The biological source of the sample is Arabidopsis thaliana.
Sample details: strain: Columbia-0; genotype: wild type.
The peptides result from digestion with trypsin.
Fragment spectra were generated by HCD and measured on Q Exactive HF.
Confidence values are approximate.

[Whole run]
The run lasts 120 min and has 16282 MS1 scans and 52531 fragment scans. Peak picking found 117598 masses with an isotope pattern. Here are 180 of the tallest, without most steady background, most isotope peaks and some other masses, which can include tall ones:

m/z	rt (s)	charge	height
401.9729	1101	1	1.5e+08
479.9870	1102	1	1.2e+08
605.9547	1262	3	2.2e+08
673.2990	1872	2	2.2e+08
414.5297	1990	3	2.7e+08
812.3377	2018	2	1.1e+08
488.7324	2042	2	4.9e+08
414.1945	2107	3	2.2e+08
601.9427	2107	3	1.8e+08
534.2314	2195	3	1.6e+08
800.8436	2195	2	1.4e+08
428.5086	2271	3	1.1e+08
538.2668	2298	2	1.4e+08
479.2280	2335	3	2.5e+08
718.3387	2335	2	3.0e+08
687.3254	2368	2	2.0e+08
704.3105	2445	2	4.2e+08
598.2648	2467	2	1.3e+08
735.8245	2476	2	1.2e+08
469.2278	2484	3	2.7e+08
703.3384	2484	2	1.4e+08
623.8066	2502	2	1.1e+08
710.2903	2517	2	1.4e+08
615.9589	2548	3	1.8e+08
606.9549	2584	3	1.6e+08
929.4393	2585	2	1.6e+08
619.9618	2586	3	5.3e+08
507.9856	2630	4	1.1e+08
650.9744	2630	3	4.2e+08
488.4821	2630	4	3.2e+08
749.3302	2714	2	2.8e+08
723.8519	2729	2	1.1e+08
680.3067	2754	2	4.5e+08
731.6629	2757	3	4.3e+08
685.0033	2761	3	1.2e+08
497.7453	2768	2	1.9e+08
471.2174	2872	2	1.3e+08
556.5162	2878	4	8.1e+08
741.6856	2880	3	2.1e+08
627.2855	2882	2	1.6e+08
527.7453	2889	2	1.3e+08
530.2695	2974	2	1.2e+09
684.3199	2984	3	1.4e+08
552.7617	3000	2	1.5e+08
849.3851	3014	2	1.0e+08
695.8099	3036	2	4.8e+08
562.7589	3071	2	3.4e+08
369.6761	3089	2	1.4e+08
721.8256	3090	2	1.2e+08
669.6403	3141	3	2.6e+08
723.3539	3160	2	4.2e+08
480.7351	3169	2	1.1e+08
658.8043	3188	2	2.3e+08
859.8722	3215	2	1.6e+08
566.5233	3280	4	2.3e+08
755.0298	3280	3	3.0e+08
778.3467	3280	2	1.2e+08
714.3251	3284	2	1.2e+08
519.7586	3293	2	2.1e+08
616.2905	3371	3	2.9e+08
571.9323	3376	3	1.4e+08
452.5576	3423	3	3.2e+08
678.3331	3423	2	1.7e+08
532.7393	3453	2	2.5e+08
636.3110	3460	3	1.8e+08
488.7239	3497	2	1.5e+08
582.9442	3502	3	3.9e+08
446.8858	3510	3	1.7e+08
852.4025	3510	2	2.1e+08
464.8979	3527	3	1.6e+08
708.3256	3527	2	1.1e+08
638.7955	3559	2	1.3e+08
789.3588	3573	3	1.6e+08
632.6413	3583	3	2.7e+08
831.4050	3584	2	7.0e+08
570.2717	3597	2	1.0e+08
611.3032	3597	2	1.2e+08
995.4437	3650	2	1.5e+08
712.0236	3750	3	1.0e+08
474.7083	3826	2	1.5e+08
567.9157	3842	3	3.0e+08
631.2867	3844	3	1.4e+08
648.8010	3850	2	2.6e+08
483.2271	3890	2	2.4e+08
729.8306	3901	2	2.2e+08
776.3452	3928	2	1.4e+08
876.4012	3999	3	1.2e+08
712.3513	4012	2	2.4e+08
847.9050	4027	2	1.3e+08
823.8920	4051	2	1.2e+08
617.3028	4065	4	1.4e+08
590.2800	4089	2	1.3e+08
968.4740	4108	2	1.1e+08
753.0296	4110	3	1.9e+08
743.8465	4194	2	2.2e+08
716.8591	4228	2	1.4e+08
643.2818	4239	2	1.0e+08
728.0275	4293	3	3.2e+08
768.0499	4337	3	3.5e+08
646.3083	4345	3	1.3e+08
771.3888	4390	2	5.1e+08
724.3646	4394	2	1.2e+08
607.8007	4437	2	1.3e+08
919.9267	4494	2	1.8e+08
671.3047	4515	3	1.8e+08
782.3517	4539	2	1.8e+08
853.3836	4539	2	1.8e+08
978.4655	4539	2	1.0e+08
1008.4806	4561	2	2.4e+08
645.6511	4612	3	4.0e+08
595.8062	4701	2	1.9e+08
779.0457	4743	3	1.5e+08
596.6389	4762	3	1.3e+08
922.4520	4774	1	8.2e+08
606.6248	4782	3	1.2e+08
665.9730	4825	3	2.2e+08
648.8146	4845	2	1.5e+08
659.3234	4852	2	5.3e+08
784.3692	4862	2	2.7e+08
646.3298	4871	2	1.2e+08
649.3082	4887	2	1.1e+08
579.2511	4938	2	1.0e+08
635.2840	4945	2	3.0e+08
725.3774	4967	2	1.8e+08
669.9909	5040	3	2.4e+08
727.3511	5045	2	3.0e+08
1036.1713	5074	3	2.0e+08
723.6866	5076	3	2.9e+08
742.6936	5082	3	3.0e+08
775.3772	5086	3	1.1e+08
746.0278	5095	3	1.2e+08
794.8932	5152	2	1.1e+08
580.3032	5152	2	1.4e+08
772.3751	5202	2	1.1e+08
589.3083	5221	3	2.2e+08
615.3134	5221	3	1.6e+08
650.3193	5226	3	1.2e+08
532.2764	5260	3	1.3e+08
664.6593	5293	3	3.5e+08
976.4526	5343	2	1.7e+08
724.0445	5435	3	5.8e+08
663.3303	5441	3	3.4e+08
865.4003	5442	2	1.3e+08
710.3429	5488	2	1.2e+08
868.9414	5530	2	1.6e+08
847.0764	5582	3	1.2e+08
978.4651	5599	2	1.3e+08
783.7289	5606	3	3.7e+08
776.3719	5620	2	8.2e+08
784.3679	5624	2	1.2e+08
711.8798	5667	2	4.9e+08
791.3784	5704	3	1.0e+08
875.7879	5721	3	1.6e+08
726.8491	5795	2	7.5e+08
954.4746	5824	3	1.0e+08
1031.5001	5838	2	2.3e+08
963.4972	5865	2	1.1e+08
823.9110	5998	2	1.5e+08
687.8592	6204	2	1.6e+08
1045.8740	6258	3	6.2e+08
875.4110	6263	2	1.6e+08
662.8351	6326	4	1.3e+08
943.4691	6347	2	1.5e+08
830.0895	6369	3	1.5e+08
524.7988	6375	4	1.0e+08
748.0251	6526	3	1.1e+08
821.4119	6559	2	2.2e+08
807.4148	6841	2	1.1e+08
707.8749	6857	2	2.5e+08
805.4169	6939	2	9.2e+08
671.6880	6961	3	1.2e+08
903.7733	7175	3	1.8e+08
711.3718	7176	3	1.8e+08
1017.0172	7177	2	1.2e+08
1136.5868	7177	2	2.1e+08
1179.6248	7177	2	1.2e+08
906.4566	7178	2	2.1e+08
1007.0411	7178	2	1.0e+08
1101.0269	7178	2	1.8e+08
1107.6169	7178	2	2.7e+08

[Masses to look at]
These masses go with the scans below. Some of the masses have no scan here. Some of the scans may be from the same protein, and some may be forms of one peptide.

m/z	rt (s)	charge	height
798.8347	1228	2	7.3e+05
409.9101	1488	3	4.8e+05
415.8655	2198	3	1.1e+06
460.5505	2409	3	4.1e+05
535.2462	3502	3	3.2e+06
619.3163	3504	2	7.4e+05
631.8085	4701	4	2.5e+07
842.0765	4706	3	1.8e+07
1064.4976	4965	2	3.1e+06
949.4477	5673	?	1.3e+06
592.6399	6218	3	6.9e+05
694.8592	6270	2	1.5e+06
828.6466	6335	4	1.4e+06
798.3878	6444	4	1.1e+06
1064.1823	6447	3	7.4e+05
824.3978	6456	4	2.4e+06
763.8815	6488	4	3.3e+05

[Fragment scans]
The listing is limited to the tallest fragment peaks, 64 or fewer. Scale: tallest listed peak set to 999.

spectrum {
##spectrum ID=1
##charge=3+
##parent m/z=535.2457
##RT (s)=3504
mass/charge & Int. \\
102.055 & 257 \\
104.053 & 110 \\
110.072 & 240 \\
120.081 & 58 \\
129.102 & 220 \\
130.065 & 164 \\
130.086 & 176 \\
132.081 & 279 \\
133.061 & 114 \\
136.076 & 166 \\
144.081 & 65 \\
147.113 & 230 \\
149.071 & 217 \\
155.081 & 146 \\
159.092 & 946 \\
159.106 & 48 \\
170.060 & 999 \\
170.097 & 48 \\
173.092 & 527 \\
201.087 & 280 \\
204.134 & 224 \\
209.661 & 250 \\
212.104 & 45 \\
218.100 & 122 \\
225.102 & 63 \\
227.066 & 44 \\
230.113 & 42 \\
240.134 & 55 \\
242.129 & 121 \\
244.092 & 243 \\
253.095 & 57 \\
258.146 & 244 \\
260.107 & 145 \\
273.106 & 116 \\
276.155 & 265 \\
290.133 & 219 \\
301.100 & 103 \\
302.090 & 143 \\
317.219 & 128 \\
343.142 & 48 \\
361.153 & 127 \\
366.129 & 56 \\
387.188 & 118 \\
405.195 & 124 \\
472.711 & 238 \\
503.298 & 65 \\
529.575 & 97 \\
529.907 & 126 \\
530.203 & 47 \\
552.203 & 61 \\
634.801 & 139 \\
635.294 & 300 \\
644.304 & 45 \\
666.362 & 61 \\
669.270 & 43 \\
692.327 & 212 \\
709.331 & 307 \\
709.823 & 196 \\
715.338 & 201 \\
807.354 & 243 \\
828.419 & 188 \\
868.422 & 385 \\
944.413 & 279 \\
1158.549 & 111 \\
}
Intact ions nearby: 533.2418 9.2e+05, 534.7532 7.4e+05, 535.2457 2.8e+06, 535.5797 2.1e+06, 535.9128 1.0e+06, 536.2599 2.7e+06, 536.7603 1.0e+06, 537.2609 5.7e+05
Potential peptides:
#1 WMQTIHDGMVEEK, 99%
From: Probable inactive dual specificity protein phosphatase-like At4g18593 (At4g18593, Q570P7)
Annotated peaks: imm. E 102.055, imm. M 104.053, imm. H 110.072, y(1)-H2O+ 129.102, y(1)-NH3+ 130.086, y(1)+ 147.113, imm. W 159.092, y(2)-H2O+ 258.146, y(2)+ 276.155, a(2)+ 290.133, int MQT-H2O 343.142, int MQT 361.153, y(3)-H2O+ 387.188, y(3)+ 405.195, y(8)++ 472.711, prec-NH3+++ 529.575, prec-NH3+++ isotope 529.907, b(4)-NH3+ 530.203, y(11)-H2O++ 634.801, y(11)-NH3++ 635.294, y(6)+ 692.327, y(12)++ 709.331, y(7)+ 807.354, y(8)+ 944.413, y(10)+ 1158.549
Probably co-isolated: AESDYWIGK (2+, m/z 534.75): b(2)+ 201.087, y(2)+ 204.134, y(3)+ 317.219, y(4)+ 503.298, y(5)+ 666.362, y(7)+ 868.422

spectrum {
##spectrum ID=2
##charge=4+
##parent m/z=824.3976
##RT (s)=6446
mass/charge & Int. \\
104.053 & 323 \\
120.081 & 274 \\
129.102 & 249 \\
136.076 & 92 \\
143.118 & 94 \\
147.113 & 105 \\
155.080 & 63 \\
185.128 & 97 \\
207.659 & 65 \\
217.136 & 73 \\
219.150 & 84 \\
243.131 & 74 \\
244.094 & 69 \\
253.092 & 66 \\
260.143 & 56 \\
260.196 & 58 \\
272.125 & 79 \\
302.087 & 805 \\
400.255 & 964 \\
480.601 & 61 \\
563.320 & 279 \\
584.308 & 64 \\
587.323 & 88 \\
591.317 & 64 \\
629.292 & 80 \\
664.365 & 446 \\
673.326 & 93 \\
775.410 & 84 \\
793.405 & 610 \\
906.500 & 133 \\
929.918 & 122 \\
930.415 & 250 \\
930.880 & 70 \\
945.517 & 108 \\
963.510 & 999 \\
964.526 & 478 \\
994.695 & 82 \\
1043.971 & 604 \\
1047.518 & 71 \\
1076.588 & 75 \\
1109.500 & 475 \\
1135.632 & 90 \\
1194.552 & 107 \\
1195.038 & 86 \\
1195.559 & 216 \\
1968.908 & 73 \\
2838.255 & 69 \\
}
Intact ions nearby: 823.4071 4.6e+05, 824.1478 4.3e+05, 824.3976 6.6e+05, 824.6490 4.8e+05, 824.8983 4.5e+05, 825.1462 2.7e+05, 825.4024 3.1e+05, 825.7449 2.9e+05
Potential peptides:
#1 MKNN[Deamidated]AIVC[Carbamidomethyl]NIGHFDNEIDMLGLETYPGVK isolated at M+1, 40%
#2 MKN[Deamidated]NAIVC[Carbamidomethyl]NIGHFDNEIDMLGLETYPGVK isolated at M+1, 35%
#3 MKNNAIVC[Carbamidomethyl]NIGHFDN[Deamidated]EIDMLGLETYPGVK isolated at M+1, 5%
#4 MKNNAIVC[Carbamidomethyl]N[Deamidated]IGHFDNEIDMLGLETYPGVK isolated at M+1, 5%
From: Adenosylhomocysteinase 1 (SAHH1, O23255) (or a close relative)
Annotated peaks for the first candidate: imm. M 104.053, imm. F 120.081, y(1)-H2O+ 129.102, imm. Y 136.076, y(1)+ 147.113, int PG 155.080, int AI 185.128, int NE 244.094, b(2)+ 260.143, y(4)+ 400.255, y(5)+ 563.320, y(6)+ 664.365, b(6)+ 673.326, y(7)-H2O+ 775.410, y(7)+ 793.405, y(8)+ 906.500, b(16)++ 929.918, b(16)++ isotope 930.415, y(9)-H2O+ 945.517, y(9)+ 963.510, b(18)++ 1043.971, y(10)+ 1076.588, b(19)++ 1109.500, b(21)++ 1194.552

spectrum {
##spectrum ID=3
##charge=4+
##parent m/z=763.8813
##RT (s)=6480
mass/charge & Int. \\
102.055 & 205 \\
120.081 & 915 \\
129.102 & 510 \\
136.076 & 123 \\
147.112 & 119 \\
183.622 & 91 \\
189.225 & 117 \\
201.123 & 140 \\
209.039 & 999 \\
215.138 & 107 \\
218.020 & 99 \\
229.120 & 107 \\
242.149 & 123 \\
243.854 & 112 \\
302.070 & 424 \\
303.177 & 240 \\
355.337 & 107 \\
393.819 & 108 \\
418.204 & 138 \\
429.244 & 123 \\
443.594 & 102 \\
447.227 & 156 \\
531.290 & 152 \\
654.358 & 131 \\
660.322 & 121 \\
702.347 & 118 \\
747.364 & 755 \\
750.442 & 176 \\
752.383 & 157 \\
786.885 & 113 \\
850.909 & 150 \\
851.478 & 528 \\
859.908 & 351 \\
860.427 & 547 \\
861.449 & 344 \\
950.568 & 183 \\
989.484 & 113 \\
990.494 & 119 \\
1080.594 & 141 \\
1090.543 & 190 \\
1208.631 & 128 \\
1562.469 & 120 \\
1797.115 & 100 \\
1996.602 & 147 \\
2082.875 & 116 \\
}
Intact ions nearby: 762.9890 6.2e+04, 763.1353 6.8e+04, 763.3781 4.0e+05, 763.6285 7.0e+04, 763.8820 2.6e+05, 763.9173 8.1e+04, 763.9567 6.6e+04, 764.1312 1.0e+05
Potential peptides:
#1 FKESTDLSHSTGLVSELQTEISELDQR isolated at M+3, 90%
From: RINT1-like protein MAG2 (MAG2, Q9STU3)
Annotated peaks: imm. E 102.055, imm. F 120.081, y(2)+ 303.177, y(3)+ 418.204, y(4)+ 531.290, y(5)+ 660.322, b(13)++ 702.347, y(6)+ 747.364, b(15)-NH3++ 786.885, b(16)-H2O++ 850.909, b(16)++ 859.908, y(8)+ 989.484, y(8)+ isotope 990.494, y(9)+ 1090.543

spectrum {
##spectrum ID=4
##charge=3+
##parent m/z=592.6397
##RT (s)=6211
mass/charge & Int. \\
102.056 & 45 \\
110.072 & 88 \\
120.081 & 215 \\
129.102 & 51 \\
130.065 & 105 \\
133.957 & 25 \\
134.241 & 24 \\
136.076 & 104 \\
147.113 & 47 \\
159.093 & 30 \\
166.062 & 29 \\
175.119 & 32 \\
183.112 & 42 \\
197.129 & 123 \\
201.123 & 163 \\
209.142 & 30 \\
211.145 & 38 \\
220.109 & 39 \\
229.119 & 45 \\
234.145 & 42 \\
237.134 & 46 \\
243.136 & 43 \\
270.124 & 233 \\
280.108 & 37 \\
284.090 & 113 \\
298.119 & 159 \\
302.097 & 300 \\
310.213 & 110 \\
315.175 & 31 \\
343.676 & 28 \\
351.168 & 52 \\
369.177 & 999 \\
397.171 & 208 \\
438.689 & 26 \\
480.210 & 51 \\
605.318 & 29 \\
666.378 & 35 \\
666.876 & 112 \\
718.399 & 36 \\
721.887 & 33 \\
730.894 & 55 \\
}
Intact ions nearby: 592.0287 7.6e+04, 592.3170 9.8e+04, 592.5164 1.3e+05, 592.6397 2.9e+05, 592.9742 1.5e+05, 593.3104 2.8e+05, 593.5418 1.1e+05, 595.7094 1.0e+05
Potential peptides:
#1 EWEGSVLEKIEELSK, 90%
From: Putative WEB family protein At1g65010, chloroplastic (At1g65010, F4I8B9)
Annotated peaks: a(1)+ 102.056, y(1)-H2O+ 129.102, y(1)+ 147.113, imm. W 159.093, y(2)+ 234.145, b(2)-H2O+ 298.119, y(5)+ 605.318, y(12)++ 666.378, y(6)+ 718.399, y(13)-H2O++ 721.887, y(13)++ 730.894

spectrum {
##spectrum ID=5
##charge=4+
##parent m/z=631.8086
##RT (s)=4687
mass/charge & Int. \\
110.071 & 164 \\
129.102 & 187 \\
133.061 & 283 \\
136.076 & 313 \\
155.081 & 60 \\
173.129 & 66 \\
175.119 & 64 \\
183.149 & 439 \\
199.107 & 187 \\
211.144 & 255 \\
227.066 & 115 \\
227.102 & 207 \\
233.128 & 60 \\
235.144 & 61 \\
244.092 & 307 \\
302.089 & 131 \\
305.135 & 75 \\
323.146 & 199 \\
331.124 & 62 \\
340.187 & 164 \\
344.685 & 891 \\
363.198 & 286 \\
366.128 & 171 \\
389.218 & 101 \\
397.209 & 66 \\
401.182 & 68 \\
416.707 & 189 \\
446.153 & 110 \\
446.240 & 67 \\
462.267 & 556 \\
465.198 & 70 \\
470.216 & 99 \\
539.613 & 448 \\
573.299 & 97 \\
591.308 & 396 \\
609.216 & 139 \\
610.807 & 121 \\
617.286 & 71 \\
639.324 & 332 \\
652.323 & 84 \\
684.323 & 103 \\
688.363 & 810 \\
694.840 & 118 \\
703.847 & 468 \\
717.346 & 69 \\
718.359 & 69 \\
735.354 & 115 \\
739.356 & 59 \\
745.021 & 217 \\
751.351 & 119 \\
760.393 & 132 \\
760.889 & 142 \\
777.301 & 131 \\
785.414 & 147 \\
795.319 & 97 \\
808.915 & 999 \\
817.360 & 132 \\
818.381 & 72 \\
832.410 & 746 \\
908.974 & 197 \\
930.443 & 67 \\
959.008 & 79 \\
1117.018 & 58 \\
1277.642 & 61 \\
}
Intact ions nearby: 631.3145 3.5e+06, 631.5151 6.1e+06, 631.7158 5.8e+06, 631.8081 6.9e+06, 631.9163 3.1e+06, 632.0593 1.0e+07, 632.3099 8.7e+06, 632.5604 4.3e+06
Potential peptides:
#1 DQSDYVSIPIEGPYKPPHYRY, 99%
From: Adenosylhomocysteinase 1 (SAHH1, O23255)
Annotated peaks: imm. H 110.071, imm. Y 136.076, int GP 155.081, int IP-CO 183.149, int IP 211.144, b(2)-NH3+ 227.066, b(2)+ 244.092, b(3)+ 331.124, int PIE 340.187, int SDY 366.128, int PYK 389.218, int PIEG 397.209, y(6)++ 416.707, b(4)+ 446.153, int GPYK 446.240, int SDYV 465.198, y(13)+++ 539.613, b(5)+ 609.216, y(9)++ 610.807, y(10)++ 639.324, y(11)-H2O++ 694.840, y(11)++ 703.847, y(5)+ 735.354, y(12)++ 760.393, y(12)++ isotope 760.889, b(7)-H2O+ 777.301, b(7)+ 795.319, y(13)++ 808.915, y(6)+ 832.410, y(15)++ 908.974, y(10)+ 1277.642
Probably co-isolated: ANHFFAELPDKDLHHYDVTITPEVTSR (5+, m/z 631.31): y(1)+ 175.119, b(3)+ 323.146, y(3)+ 363.198, y(4)+ 462.267, b(4)+ 470.216, y(5)+ 591.308, b(5)+ 617.286, y(6)+ 688.363, b(7)+ 817.360, b(8)+ 930.443

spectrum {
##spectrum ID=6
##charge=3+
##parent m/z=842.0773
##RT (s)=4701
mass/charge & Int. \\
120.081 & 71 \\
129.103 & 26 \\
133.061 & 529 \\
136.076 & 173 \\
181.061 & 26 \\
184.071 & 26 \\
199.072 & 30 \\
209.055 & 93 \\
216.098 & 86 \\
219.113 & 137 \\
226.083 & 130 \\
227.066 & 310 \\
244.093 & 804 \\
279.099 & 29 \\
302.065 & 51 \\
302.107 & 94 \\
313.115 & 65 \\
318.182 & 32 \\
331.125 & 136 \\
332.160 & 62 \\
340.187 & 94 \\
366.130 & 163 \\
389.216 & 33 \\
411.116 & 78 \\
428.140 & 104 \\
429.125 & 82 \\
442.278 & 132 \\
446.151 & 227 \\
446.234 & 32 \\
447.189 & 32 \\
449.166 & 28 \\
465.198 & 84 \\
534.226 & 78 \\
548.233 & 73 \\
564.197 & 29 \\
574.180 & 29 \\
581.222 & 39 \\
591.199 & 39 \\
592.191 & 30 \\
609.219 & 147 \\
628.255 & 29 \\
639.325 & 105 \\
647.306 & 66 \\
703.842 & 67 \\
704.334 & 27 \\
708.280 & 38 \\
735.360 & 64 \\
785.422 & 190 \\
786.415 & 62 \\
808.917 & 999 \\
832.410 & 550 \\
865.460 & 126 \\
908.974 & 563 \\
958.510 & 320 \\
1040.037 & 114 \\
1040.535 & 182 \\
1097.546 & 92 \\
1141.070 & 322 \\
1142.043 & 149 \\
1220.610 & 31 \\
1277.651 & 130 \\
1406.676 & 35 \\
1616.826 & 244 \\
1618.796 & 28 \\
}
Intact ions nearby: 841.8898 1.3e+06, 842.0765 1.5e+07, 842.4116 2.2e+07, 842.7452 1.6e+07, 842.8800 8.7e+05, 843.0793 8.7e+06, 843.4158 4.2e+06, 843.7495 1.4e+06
The same neutral mass as scan 5, at another charge and at about the same time. Recurring here: that scan's b(5)+, y(5)+, y(6)+, y(10)+, y(10)++, y(11)++, y(13)++ and y(15)++.
Potential peptides:
#1 DQSDYVSIPIEGPYKPPHYRY, 99%
From: Adenosylhomocysteinase 1 (SAHH1, O23255)
Annotated peaks: imm. Y 136.076, a(2)+ 216.098, b(2)-H2O+ 226.083, b(2)-NH3+ 227.066, b(2)+ 244.093, int DY 279.099, b(3)-H2O+ 313.115, b(3)+ 331.125, int PIE 340.187, int SDY 366.130, int PYK 389.216, b(4)-H2O+ 428.140, b(4)-NH3+ 429.125, b(4)+ 446.151, int EGPY 447.189, int SDYV 465.198, a(5)+ 581.222, b(5)-H2O+ 591.199, b(5)-NH3+ 592.191, b(5)+ 609.219, y(10)++ 639.325, y(11)++ 703.842, b(6)+ 708.280, y(5)+ 735.360, y(13)++ 808.917, y(6)+ 832.410, y(14)++ 865.460, y(15)++ 908.974, y(16)++ 958.510, y(17)++ 1040.037, y(17)++ isotope 1040.535, y(18)++ 1097.546, y(19)++ 1141.070, y(9)+ 1220.610, y(10)+ 1277.651, y(11)+ 1406.676, y(13)+ 1616.826

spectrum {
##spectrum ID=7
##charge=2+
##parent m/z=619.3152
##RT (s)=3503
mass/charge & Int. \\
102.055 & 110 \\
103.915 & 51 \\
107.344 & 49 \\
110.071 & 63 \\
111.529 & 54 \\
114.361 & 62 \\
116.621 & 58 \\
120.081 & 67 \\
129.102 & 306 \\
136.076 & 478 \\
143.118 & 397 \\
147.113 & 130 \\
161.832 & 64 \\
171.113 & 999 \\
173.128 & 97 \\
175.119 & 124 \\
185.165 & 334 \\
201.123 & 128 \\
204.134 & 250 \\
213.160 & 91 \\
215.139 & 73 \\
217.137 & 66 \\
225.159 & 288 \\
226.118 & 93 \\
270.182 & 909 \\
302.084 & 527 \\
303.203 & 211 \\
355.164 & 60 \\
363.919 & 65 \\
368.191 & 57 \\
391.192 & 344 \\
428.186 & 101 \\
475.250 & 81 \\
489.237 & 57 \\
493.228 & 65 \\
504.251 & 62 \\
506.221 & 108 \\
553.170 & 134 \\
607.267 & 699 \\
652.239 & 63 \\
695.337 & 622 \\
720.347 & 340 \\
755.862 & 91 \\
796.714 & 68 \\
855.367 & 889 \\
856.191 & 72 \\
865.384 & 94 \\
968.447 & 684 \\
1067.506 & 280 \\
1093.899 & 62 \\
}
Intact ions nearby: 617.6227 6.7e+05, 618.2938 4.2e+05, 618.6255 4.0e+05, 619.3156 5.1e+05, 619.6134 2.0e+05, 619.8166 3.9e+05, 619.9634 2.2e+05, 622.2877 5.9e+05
Potential peptides:
#1 VAVIC[Carbamidomethyl]GYGDVGK, 99%
From: Adenosylhomocysteinase 1 (SAHH1, O23255) (or a close relative)
Annotated peaks: y(1)-H2O+ 129.102, imm. Y 136.076, a(2)+ 143.118, y(1)+ 147.113, b(2)+ 171.113, int VI-CO 185.165, y(2)+ 204.134, int VI 213.160, b(3)+ 270.182, y(3)+ 303.203, y(8)++ 428.186, y(5)+ 475.250, y(7)+ 695.337, y(8)+ 855.367, y(9)+ 968.447

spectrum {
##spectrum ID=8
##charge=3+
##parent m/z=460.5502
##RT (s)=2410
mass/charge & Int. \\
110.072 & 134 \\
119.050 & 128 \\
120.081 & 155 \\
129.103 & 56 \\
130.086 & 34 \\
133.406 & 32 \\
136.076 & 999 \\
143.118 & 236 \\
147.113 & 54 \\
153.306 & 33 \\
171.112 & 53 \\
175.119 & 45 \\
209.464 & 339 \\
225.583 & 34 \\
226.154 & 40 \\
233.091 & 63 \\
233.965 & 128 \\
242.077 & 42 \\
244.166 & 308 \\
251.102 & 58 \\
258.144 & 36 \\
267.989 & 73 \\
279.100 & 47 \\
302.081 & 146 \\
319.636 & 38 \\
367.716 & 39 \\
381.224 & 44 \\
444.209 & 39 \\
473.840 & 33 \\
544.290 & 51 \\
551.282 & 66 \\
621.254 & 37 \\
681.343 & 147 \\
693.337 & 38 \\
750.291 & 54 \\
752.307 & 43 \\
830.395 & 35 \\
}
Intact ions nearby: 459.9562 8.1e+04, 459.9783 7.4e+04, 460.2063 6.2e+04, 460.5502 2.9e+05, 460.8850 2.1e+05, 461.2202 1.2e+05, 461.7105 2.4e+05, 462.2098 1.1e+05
Potential peptides:
#1 YDSGYIHYHPK, 99%
From: Non-LTR retroelement reverse transcriptase-like (Q9LVQ1)
Annotated peaks: imm. H 110.072, y(1)-H2O+ 129.103, y(1)-NH3+ 130.086, imm. Y 136.076, y(1)+ 147.113, y(2)-H2O+ 226.154, y(2)+ 244.166, a(2)+ 251.102, b(2)+ 279.100, y(3)+ 381.224, y(4)+ 544.290, y(9)++ 551.282, y(5)+ 681.343

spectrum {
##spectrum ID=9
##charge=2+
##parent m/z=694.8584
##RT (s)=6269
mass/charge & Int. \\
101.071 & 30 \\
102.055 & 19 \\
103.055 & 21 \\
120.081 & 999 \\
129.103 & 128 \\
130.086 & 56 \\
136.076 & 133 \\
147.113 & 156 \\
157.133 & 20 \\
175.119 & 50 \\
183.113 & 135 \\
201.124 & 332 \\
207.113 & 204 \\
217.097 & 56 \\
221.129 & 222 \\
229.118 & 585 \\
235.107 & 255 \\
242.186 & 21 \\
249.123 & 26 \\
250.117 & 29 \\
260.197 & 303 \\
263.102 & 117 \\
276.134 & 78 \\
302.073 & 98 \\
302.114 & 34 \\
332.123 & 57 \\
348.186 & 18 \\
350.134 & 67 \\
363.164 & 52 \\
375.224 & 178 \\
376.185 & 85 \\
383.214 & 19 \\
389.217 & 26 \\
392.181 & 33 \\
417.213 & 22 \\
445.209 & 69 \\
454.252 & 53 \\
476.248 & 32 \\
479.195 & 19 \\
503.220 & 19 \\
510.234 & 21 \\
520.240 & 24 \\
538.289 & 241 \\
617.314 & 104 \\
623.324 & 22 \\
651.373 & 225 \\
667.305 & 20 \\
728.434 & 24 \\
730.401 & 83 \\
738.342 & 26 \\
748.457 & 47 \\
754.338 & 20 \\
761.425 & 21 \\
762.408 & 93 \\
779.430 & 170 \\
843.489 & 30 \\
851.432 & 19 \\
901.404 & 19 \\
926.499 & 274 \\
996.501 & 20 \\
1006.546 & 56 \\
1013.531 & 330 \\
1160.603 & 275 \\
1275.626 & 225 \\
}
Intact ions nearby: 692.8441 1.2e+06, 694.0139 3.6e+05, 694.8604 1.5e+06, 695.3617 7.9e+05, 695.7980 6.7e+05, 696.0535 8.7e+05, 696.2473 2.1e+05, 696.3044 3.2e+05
Potential peptides:
#1 IDFSFQLYDLK, 99%
From: Calcineurin B-like protein 3 (CBL3, Q8LEM7)
Annotated peaks: imm. Q 101.071, imm. F 120.081, y(1)-H2O+ 129.103, y(1)-NH3+ 130.086, imm. Y 136.076, y(1)+ 147.113, a(2)+ 201.124, int FS-CO 207.113, int FS-H2O 217.097, b(2)+ 229.118, int FS 235.107, y(2)-H2O+ 242.186, y(2)+ 260.197, int DF 263.102, int FQ 276.134, int DFS-H2O 332.123, int DFS 350.134, int SFQ 363.164, y(3)+ 375.224, b(3)+ 376.185, int FQL 389.217, int LYD 392.181, b(4)-H2O+ 445.209, int SFQL 476.248, int FSFQ 510.234, int QLYD 520.240, y(4)+ 538.289, y(5)+ 651.373, b(6)+ 738.342, y(6)-H2O+ 761.425, y(6)-NH3+ 762.408, y(6)+ 779.430, b(7)+ 851.432, y(7)+ 926.499, y(8)+ 1013.531, y(9)+ 1160.603, y(10)+ 1275.626

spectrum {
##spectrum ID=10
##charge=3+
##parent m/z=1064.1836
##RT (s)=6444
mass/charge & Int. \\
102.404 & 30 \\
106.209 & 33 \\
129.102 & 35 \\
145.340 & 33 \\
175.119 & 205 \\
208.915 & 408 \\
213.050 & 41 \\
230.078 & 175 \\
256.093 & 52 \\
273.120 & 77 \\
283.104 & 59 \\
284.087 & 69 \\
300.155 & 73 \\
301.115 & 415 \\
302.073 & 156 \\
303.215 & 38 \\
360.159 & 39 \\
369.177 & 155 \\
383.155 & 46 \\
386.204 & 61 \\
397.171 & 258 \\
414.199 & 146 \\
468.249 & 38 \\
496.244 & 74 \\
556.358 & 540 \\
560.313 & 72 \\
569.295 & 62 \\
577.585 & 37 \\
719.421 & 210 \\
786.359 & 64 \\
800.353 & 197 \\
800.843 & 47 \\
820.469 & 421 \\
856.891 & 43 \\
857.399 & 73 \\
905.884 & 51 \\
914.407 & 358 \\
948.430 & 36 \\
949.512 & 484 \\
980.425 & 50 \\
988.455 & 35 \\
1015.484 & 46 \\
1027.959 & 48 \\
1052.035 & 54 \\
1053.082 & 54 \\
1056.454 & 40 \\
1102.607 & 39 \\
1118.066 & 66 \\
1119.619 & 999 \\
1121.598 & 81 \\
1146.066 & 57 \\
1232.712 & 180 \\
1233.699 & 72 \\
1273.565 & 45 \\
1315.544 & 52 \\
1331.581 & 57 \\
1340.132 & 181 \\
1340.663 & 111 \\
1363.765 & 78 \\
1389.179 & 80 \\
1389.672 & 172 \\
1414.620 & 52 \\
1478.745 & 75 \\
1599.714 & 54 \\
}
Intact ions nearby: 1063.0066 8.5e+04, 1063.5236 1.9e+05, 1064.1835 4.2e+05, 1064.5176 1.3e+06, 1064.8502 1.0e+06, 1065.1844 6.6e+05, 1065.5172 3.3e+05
Potential peptides:
#1 NN[Deamidated]AIVC[Carbamidomethyl]NIGHFDNEIDMLGLETYPGVKR, 90%
#2 N[Deamidated]NAIVC[Carbamidomethyl]NIGHFDNEIDMLGLETYPGVKR, 10%
Localization is not certain.
From: Adenosylhomocysteinase 1 (SAHH1, O23255) (or a close relative)
Annotated peaks for the first candidate: y(1)+ 175.119, b(2)-NH3+ 213.050, b(2)+ 230.078, a(3)+ 273.120, b(3)-H2O+ 283.104, b(3)-NH3+ 284.087, int N[Deamidated]AI 300.155, b(3)+ 301.115, y(2)+ 303.215, int IDM 360.159, a(4)+ 386.204, b(4)-NH3+ 397.171, b(4)+ 414.199, b(5)-NH3+ 496.244, y(5)+ 556.358, y(10)++ 560.313, y(6)+ 719.421, b(14)++ 800.353, y(7)+ 820.469, b(15)++ 856.891, b(15)++ isotope 857.399, b(16)-NH3++ 905.884, b(16)++ 914.407, y(8)+ 949.512, b(18)-NH3++ 1027.959, b(19)-NH3++ 1056.454, y(10)+ 1119.619, y(20)++ 1146.066, y(11)+ 1232.712, y(24)++ 1389.179, y(24)++ isotope 1389.672

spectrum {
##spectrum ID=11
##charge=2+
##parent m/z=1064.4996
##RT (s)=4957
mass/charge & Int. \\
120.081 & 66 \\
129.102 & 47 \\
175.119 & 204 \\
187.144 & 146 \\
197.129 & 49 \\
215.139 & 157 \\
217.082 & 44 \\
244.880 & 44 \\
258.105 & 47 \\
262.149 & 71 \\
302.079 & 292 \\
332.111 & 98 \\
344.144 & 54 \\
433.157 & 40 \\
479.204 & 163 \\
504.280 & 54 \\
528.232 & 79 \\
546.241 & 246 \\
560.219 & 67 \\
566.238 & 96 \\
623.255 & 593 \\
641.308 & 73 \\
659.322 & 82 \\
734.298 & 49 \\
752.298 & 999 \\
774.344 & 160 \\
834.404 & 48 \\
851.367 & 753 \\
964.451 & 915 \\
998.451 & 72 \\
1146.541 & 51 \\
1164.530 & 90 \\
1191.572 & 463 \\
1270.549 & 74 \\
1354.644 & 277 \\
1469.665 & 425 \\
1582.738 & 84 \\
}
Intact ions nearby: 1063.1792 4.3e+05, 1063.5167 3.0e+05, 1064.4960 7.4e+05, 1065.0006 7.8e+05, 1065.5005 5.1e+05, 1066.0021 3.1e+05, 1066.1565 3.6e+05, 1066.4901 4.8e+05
Potential peptides:
#1 LTSEDLDYQVLVEGSGC[Carbamidomethyl]SR, 99%
From: 3-hydroxyisobutyryl-CoA hydrolase-like protein 1, mitochondrial (At3g60510, Q5XF59)
Annotated peaks: y(1)+ 175.119, a(2)+ 187.144, b(2)-H2O+ 197.129, b(2)+ 215.139, int SE 217.082, y(2)+ 262.149, int SED 332.111, int DLD 344.144, int TSED 433.157, y(4)+ 479.204, int YQVL 504.280, b(5)-H2O+ 528.232, b(5)+ 546.241, y(5)+ 566.238, y(6)+ 623.255, b(6)-H2O+ 641.308, b(6)+ 659.322, y(7)-H2O+ 734.298, y(7)+ 752.298, b(7)+ 774.344, y(8)+ 851.367, y(9)+ 964.451, b(10)-H2O+ 1146.541, b(10)+ 1164.530, y(11)+ 1191.572, y(12)+ 1354.644, y(13)+ 1469.665, y(14)+ 1582.738

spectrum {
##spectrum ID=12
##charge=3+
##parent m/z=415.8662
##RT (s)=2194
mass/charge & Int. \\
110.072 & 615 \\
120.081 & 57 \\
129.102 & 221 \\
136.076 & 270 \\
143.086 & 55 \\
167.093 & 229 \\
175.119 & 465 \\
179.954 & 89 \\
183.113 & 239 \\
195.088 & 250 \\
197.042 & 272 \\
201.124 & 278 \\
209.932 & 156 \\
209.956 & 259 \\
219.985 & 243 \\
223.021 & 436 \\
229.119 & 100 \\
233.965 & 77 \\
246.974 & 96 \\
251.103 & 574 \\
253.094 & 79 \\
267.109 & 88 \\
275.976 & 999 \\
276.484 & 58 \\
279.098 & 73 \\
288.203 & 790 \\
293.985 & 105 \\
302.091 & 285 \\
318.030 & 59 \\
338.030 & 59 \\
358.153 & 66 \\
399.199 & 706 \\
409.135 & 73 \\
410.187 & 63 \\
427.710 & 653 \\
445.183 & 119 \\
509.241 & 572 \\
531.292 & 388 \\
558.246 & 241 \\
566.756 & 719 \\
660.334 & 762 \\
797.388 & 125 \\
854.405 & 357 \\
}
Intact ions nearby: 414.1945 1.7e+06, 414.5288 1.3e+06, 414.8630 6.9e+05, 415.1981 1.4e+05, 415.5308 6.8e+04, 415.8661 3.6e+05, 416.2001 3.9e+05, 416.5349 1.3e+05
Potential peptides:
#1 IDYGHENEIR, 99%
From: Vacuolar protein sorting-associated protein 62 (At2g44230, A0A654F1S3)
Annotated peaks: imm. H 110.072, imm. Y 136.076, int GH-CO 167.093, y(1)+ 175.119, int GH 195.088, a(2)+ 201.124, b(2)+ 229.119, int DY-CO 251.103, int HE 267.109, int DY 279.098, y(2)+ 288.203, b(6)++ 358.153, y(6)++ 399.199, prec-NH3+++ 410.187, y(7)++ 427.710, y(8)++ 509.241, y(4)+ 531.292, y(9)-NH3++ 558.246, y(9)++ 566.756, y(5)+ 660.334, y(6)+ 797.388, y(7)+ 854.405

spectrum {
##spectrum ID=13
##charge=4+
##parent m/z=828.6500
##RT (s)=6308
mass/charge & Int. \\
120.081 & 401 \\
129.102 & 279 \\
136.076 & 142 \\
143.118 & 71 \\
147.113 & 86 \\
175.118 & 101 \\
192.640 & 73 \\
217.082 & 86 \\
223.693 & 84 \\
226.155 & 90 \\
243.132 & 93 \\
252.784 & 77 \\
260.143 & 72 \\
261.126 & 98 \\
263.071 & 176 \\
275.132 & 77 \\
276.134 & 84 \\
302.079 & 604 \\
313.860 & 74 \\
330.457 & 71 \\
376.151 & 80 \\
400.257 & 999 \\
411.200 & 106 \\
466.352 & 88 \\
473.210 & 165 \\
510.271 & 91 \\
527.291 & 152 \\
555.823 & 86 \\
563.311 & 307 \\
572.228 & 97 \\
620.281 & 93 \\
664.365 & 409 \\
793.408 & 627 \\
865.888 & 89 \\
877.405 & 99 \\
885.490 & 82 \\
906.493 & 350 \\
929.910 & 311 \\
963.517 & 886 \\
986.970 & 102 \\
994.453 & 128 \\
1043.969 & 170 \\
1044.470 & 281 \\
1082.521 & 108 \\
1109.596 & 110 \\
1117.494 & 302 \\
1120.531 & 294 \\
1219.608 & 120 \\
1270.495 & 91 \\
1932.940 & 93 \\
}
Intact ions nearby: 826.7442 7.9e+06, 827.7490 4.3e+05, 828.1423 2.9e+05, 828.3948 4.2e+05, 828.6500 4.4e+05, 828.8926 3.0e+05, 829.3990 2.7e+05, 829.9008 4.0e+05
Potential peptides:
#1 M[Oxidation]KNNAIVC[Carbamidomethyl]NIGHFDN[Deamidated]EIDMLGLETYPGVK isolated at M+2, 25%
#2 M[Oxidation]KNNAIVC[Carbamidomethyl]N[Deamidated]IGHFDNEIDMLGLETYPGVK isolated at M+2, 20%
#3 M[Oxidation]KNN[Deamidated]AIVC[Carbamidomethyl]NIGHFDNEIDMLGLETYPGVK isolated at M+2, 20%
#4 M[Oxidation]KN[Deamidated]NAIVC[Carbamidomethyl]NIGHFDNEIDMLGLETYPGVK isolated at M+2, 20%
From: Adenosylhomocysteinase 1 (SAHH1, O23255) (or a close relative)
Annotated peaks for the first candidate: imm. F 120.081, y(1)-H2O+ 129.102, imm. Y 136.076, y(1)+ 147.113, int EI 243.132, b(2)+ 276.134, y(4)+ 400.257, y(5)+ 563.311, y(6)+ 664.365, y(7)+ 793.408, y(8)+ 906.493, y(9)+ 963.517, b(17)++ 994.453, b(9)-NH3+ 1044.470, b(19)++ 1117.494

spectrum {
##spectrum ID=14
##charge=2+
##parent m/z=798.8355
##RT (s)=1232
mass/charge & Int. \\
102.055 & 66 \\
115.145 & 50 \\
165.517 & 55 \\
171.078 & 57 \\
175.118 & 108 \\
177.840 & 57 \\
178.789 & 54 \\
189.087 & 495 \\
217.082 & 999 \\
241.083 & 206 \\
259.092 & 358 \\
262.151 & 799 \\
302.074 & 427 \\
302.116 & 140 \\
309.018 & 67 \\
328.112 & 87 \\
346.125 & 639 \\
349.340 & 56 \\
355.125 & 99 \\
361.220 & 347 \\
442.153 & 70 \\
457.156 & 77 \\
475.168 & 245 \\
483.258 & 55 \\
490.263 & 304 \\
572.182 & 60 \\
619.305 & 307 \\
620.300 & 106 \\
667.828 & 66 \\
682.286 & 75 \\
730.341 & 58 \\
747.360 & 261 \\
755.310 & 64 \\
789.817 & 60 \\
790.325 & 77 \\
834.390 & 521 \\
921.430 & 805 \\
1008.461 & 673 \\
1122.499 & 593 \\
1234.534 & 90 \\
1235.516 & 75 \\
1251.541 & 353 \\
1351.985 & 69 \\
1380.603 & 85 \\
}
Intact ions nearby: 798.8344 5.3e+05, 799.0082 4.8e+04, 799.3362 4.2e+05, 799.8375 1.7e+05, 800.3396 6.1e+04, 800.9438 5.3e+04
Potential peptides:
#1 SEEENSSSQEEVSR, 99%
From: Putative WEB family protein At1g65010, chloroplastic (At1g65010, F4I8B9)
Annotated peaks: imm. E 102.055, y(1)+ 175.118, a(2)+ 189.087, b(2)+ 217.082, int EE-H2O 241.083, int EE 259.092, y(2)+ 262.151, b(3)-H2O+ 328.112, b(3)+ 346.125, y(3)+ 361.220, b(4)-H2O+ 457.156, b(4)+ 475.168, y(4)+ 490.263, b(5)-NH3+ 572.182, y(5)+ 619.305, y(12)-NH3++ 682.286, y(6)-NH3+ 730.341, y(6)+ 747.360, y(13)++ 755.310, prec-NH3++ 790.325, y(7)+ 834.390, y(8)+ 921.430, y(9)+ 1008.461, y(10)+ 1122.499, y(11)-NH3+ 1234.534, y(11)+ 1251.541, y(12)+ 1380.603

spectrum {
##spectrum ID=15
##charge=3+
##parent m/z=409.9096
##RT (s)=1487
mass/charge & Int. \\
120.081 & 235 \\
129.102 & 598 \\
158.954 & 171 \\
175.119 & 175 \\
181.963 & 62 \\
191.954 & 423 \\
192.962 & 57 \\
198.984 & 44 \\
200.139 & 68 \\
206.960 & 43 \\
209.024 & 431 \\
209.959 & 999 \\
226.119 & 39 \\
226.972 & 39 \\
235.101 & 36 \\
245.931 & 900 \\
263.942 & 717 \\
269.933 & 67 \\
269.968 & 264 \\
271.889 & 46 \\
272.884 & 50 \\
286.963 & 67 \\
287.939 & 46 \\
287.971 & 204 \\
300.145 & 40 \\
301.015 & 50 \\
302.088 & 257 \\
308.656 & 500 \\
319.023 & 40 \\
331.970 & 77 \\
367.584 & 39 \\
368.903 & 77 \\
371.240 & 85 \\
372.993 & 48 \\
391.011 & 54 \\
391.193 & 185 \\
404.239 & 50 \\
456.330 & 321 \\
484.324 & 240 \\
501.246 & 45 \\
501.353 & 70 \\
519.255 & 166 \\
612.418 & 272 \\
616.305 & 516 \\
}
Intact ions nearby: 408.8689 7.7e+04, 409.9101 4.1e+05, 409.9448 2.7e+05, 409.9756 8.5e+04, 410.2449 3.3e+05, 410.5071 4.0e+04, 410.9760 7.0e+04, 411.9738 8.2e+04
Potential peptides:
#1 RITIKPQTDR, 99%
From: Adenosylhomocysteinase 1 (SAHH1, O23255) (or a close relative)
Annotated peaks: y(1)+ 175.119, y(5)-NH3++ 300.145, y(5)++ 308.656, b(3)+ 371.240, y(3)+ 391.193, prec-NH3+++ 404.239, a(4)+ 456.330, b(4)+ 484.324, y(4)-H2O+ 501.246, y(4)+ 519.255, b(5)+ 612.418, y(5)+ 616.305

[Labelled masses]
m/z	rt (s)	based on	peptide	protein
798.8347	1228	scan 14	SEEENSSSQEEVSR	At1g65010
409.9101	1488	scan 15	RITIKPQTDR	SAHH1 (or a close relative)
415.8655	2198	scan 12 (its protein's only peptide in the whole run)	IDYGHENEIR	Vacuolar protein sorting-associated protein 62 (A0A654F1S3) (rests on one peptide)
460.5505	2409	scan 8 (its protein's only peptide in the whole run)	YDSGYIHYHPK	Non-LTR retroelement reverse transcriptase-like (Q9LVQ1) (rests on one peptide)
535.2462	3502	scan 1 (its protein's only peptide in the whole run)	WMQTIHDGMVEEK	At4g18593 (rests on one peptide)
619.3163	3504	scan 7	VAVIC[Carbamidomethyl]GYGDVGK	SAHH1 (or a close relative)
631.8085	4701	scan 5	DQSDYVSIPIEGPYKPPHYRY	SAHH1
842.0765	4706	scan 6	DQSDYVSIPIEGPYKPPHYRY	SAHH1
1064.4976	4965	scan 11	LTSEDLDYQVLVEGSGC[Carbamidomethyl]SR	At3g60510
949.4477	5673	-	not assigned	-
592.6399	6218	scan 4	EWEGSVLEKIEELSK	At1g65010
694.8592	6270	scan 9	IDFSFQLYDLK	CBL3
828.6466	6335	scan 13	M[Oxidation]KNNAIVC[Carbamidomethyl]NIGHFDN[Deamidated]EIDMLGLETYPGVK isolated at M+2 (uncertain)	SAHH1 (or a close relative)
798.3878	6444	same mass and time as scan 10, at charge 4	NN[Deamidated]AIVC[Carbamidomethyl]NIGHFDNEIDMLGLETYPGVKR (site uncertain)	SAHH1 (or a close relative)
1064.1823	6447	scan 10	NN[Deamidated]AIVC[Carbamidomethyl]NIGHFDNEIDMLGLETYPGVKR (site uncertain)	SAHH1 (or a close relative)
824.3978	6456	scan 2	MKNN[Deamidated]AIVC[Carbamidomethyl]NIGHFDNEIDMLGLETYPGVK isolated at M+1 (uncertain)	SAHH1 (or a close relative)
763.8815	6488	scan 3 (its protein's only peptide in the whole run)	FKESTDLSHSTGLVSELQTEISELDQR isolated at M+3	MAG2 (rests on one peptide)

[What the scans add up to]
- Scans 2, 5, 6, 7, 10, 13 and 15: 5 peptides of Adenosylhomocysteinase 1 (SAHH1, O23255). These scans cover residues 264-275, 339-377 and 465-485 of its 485 residues. 4 of the peptides could also come from a close relative.
- Scans 4 and 14: 2 peptides of Putative WEB family protein At1g65010, chloroplastic (At1g65010, F4I8B9). These scans cover residues 551-564 and 637-651 of its 1345 residues.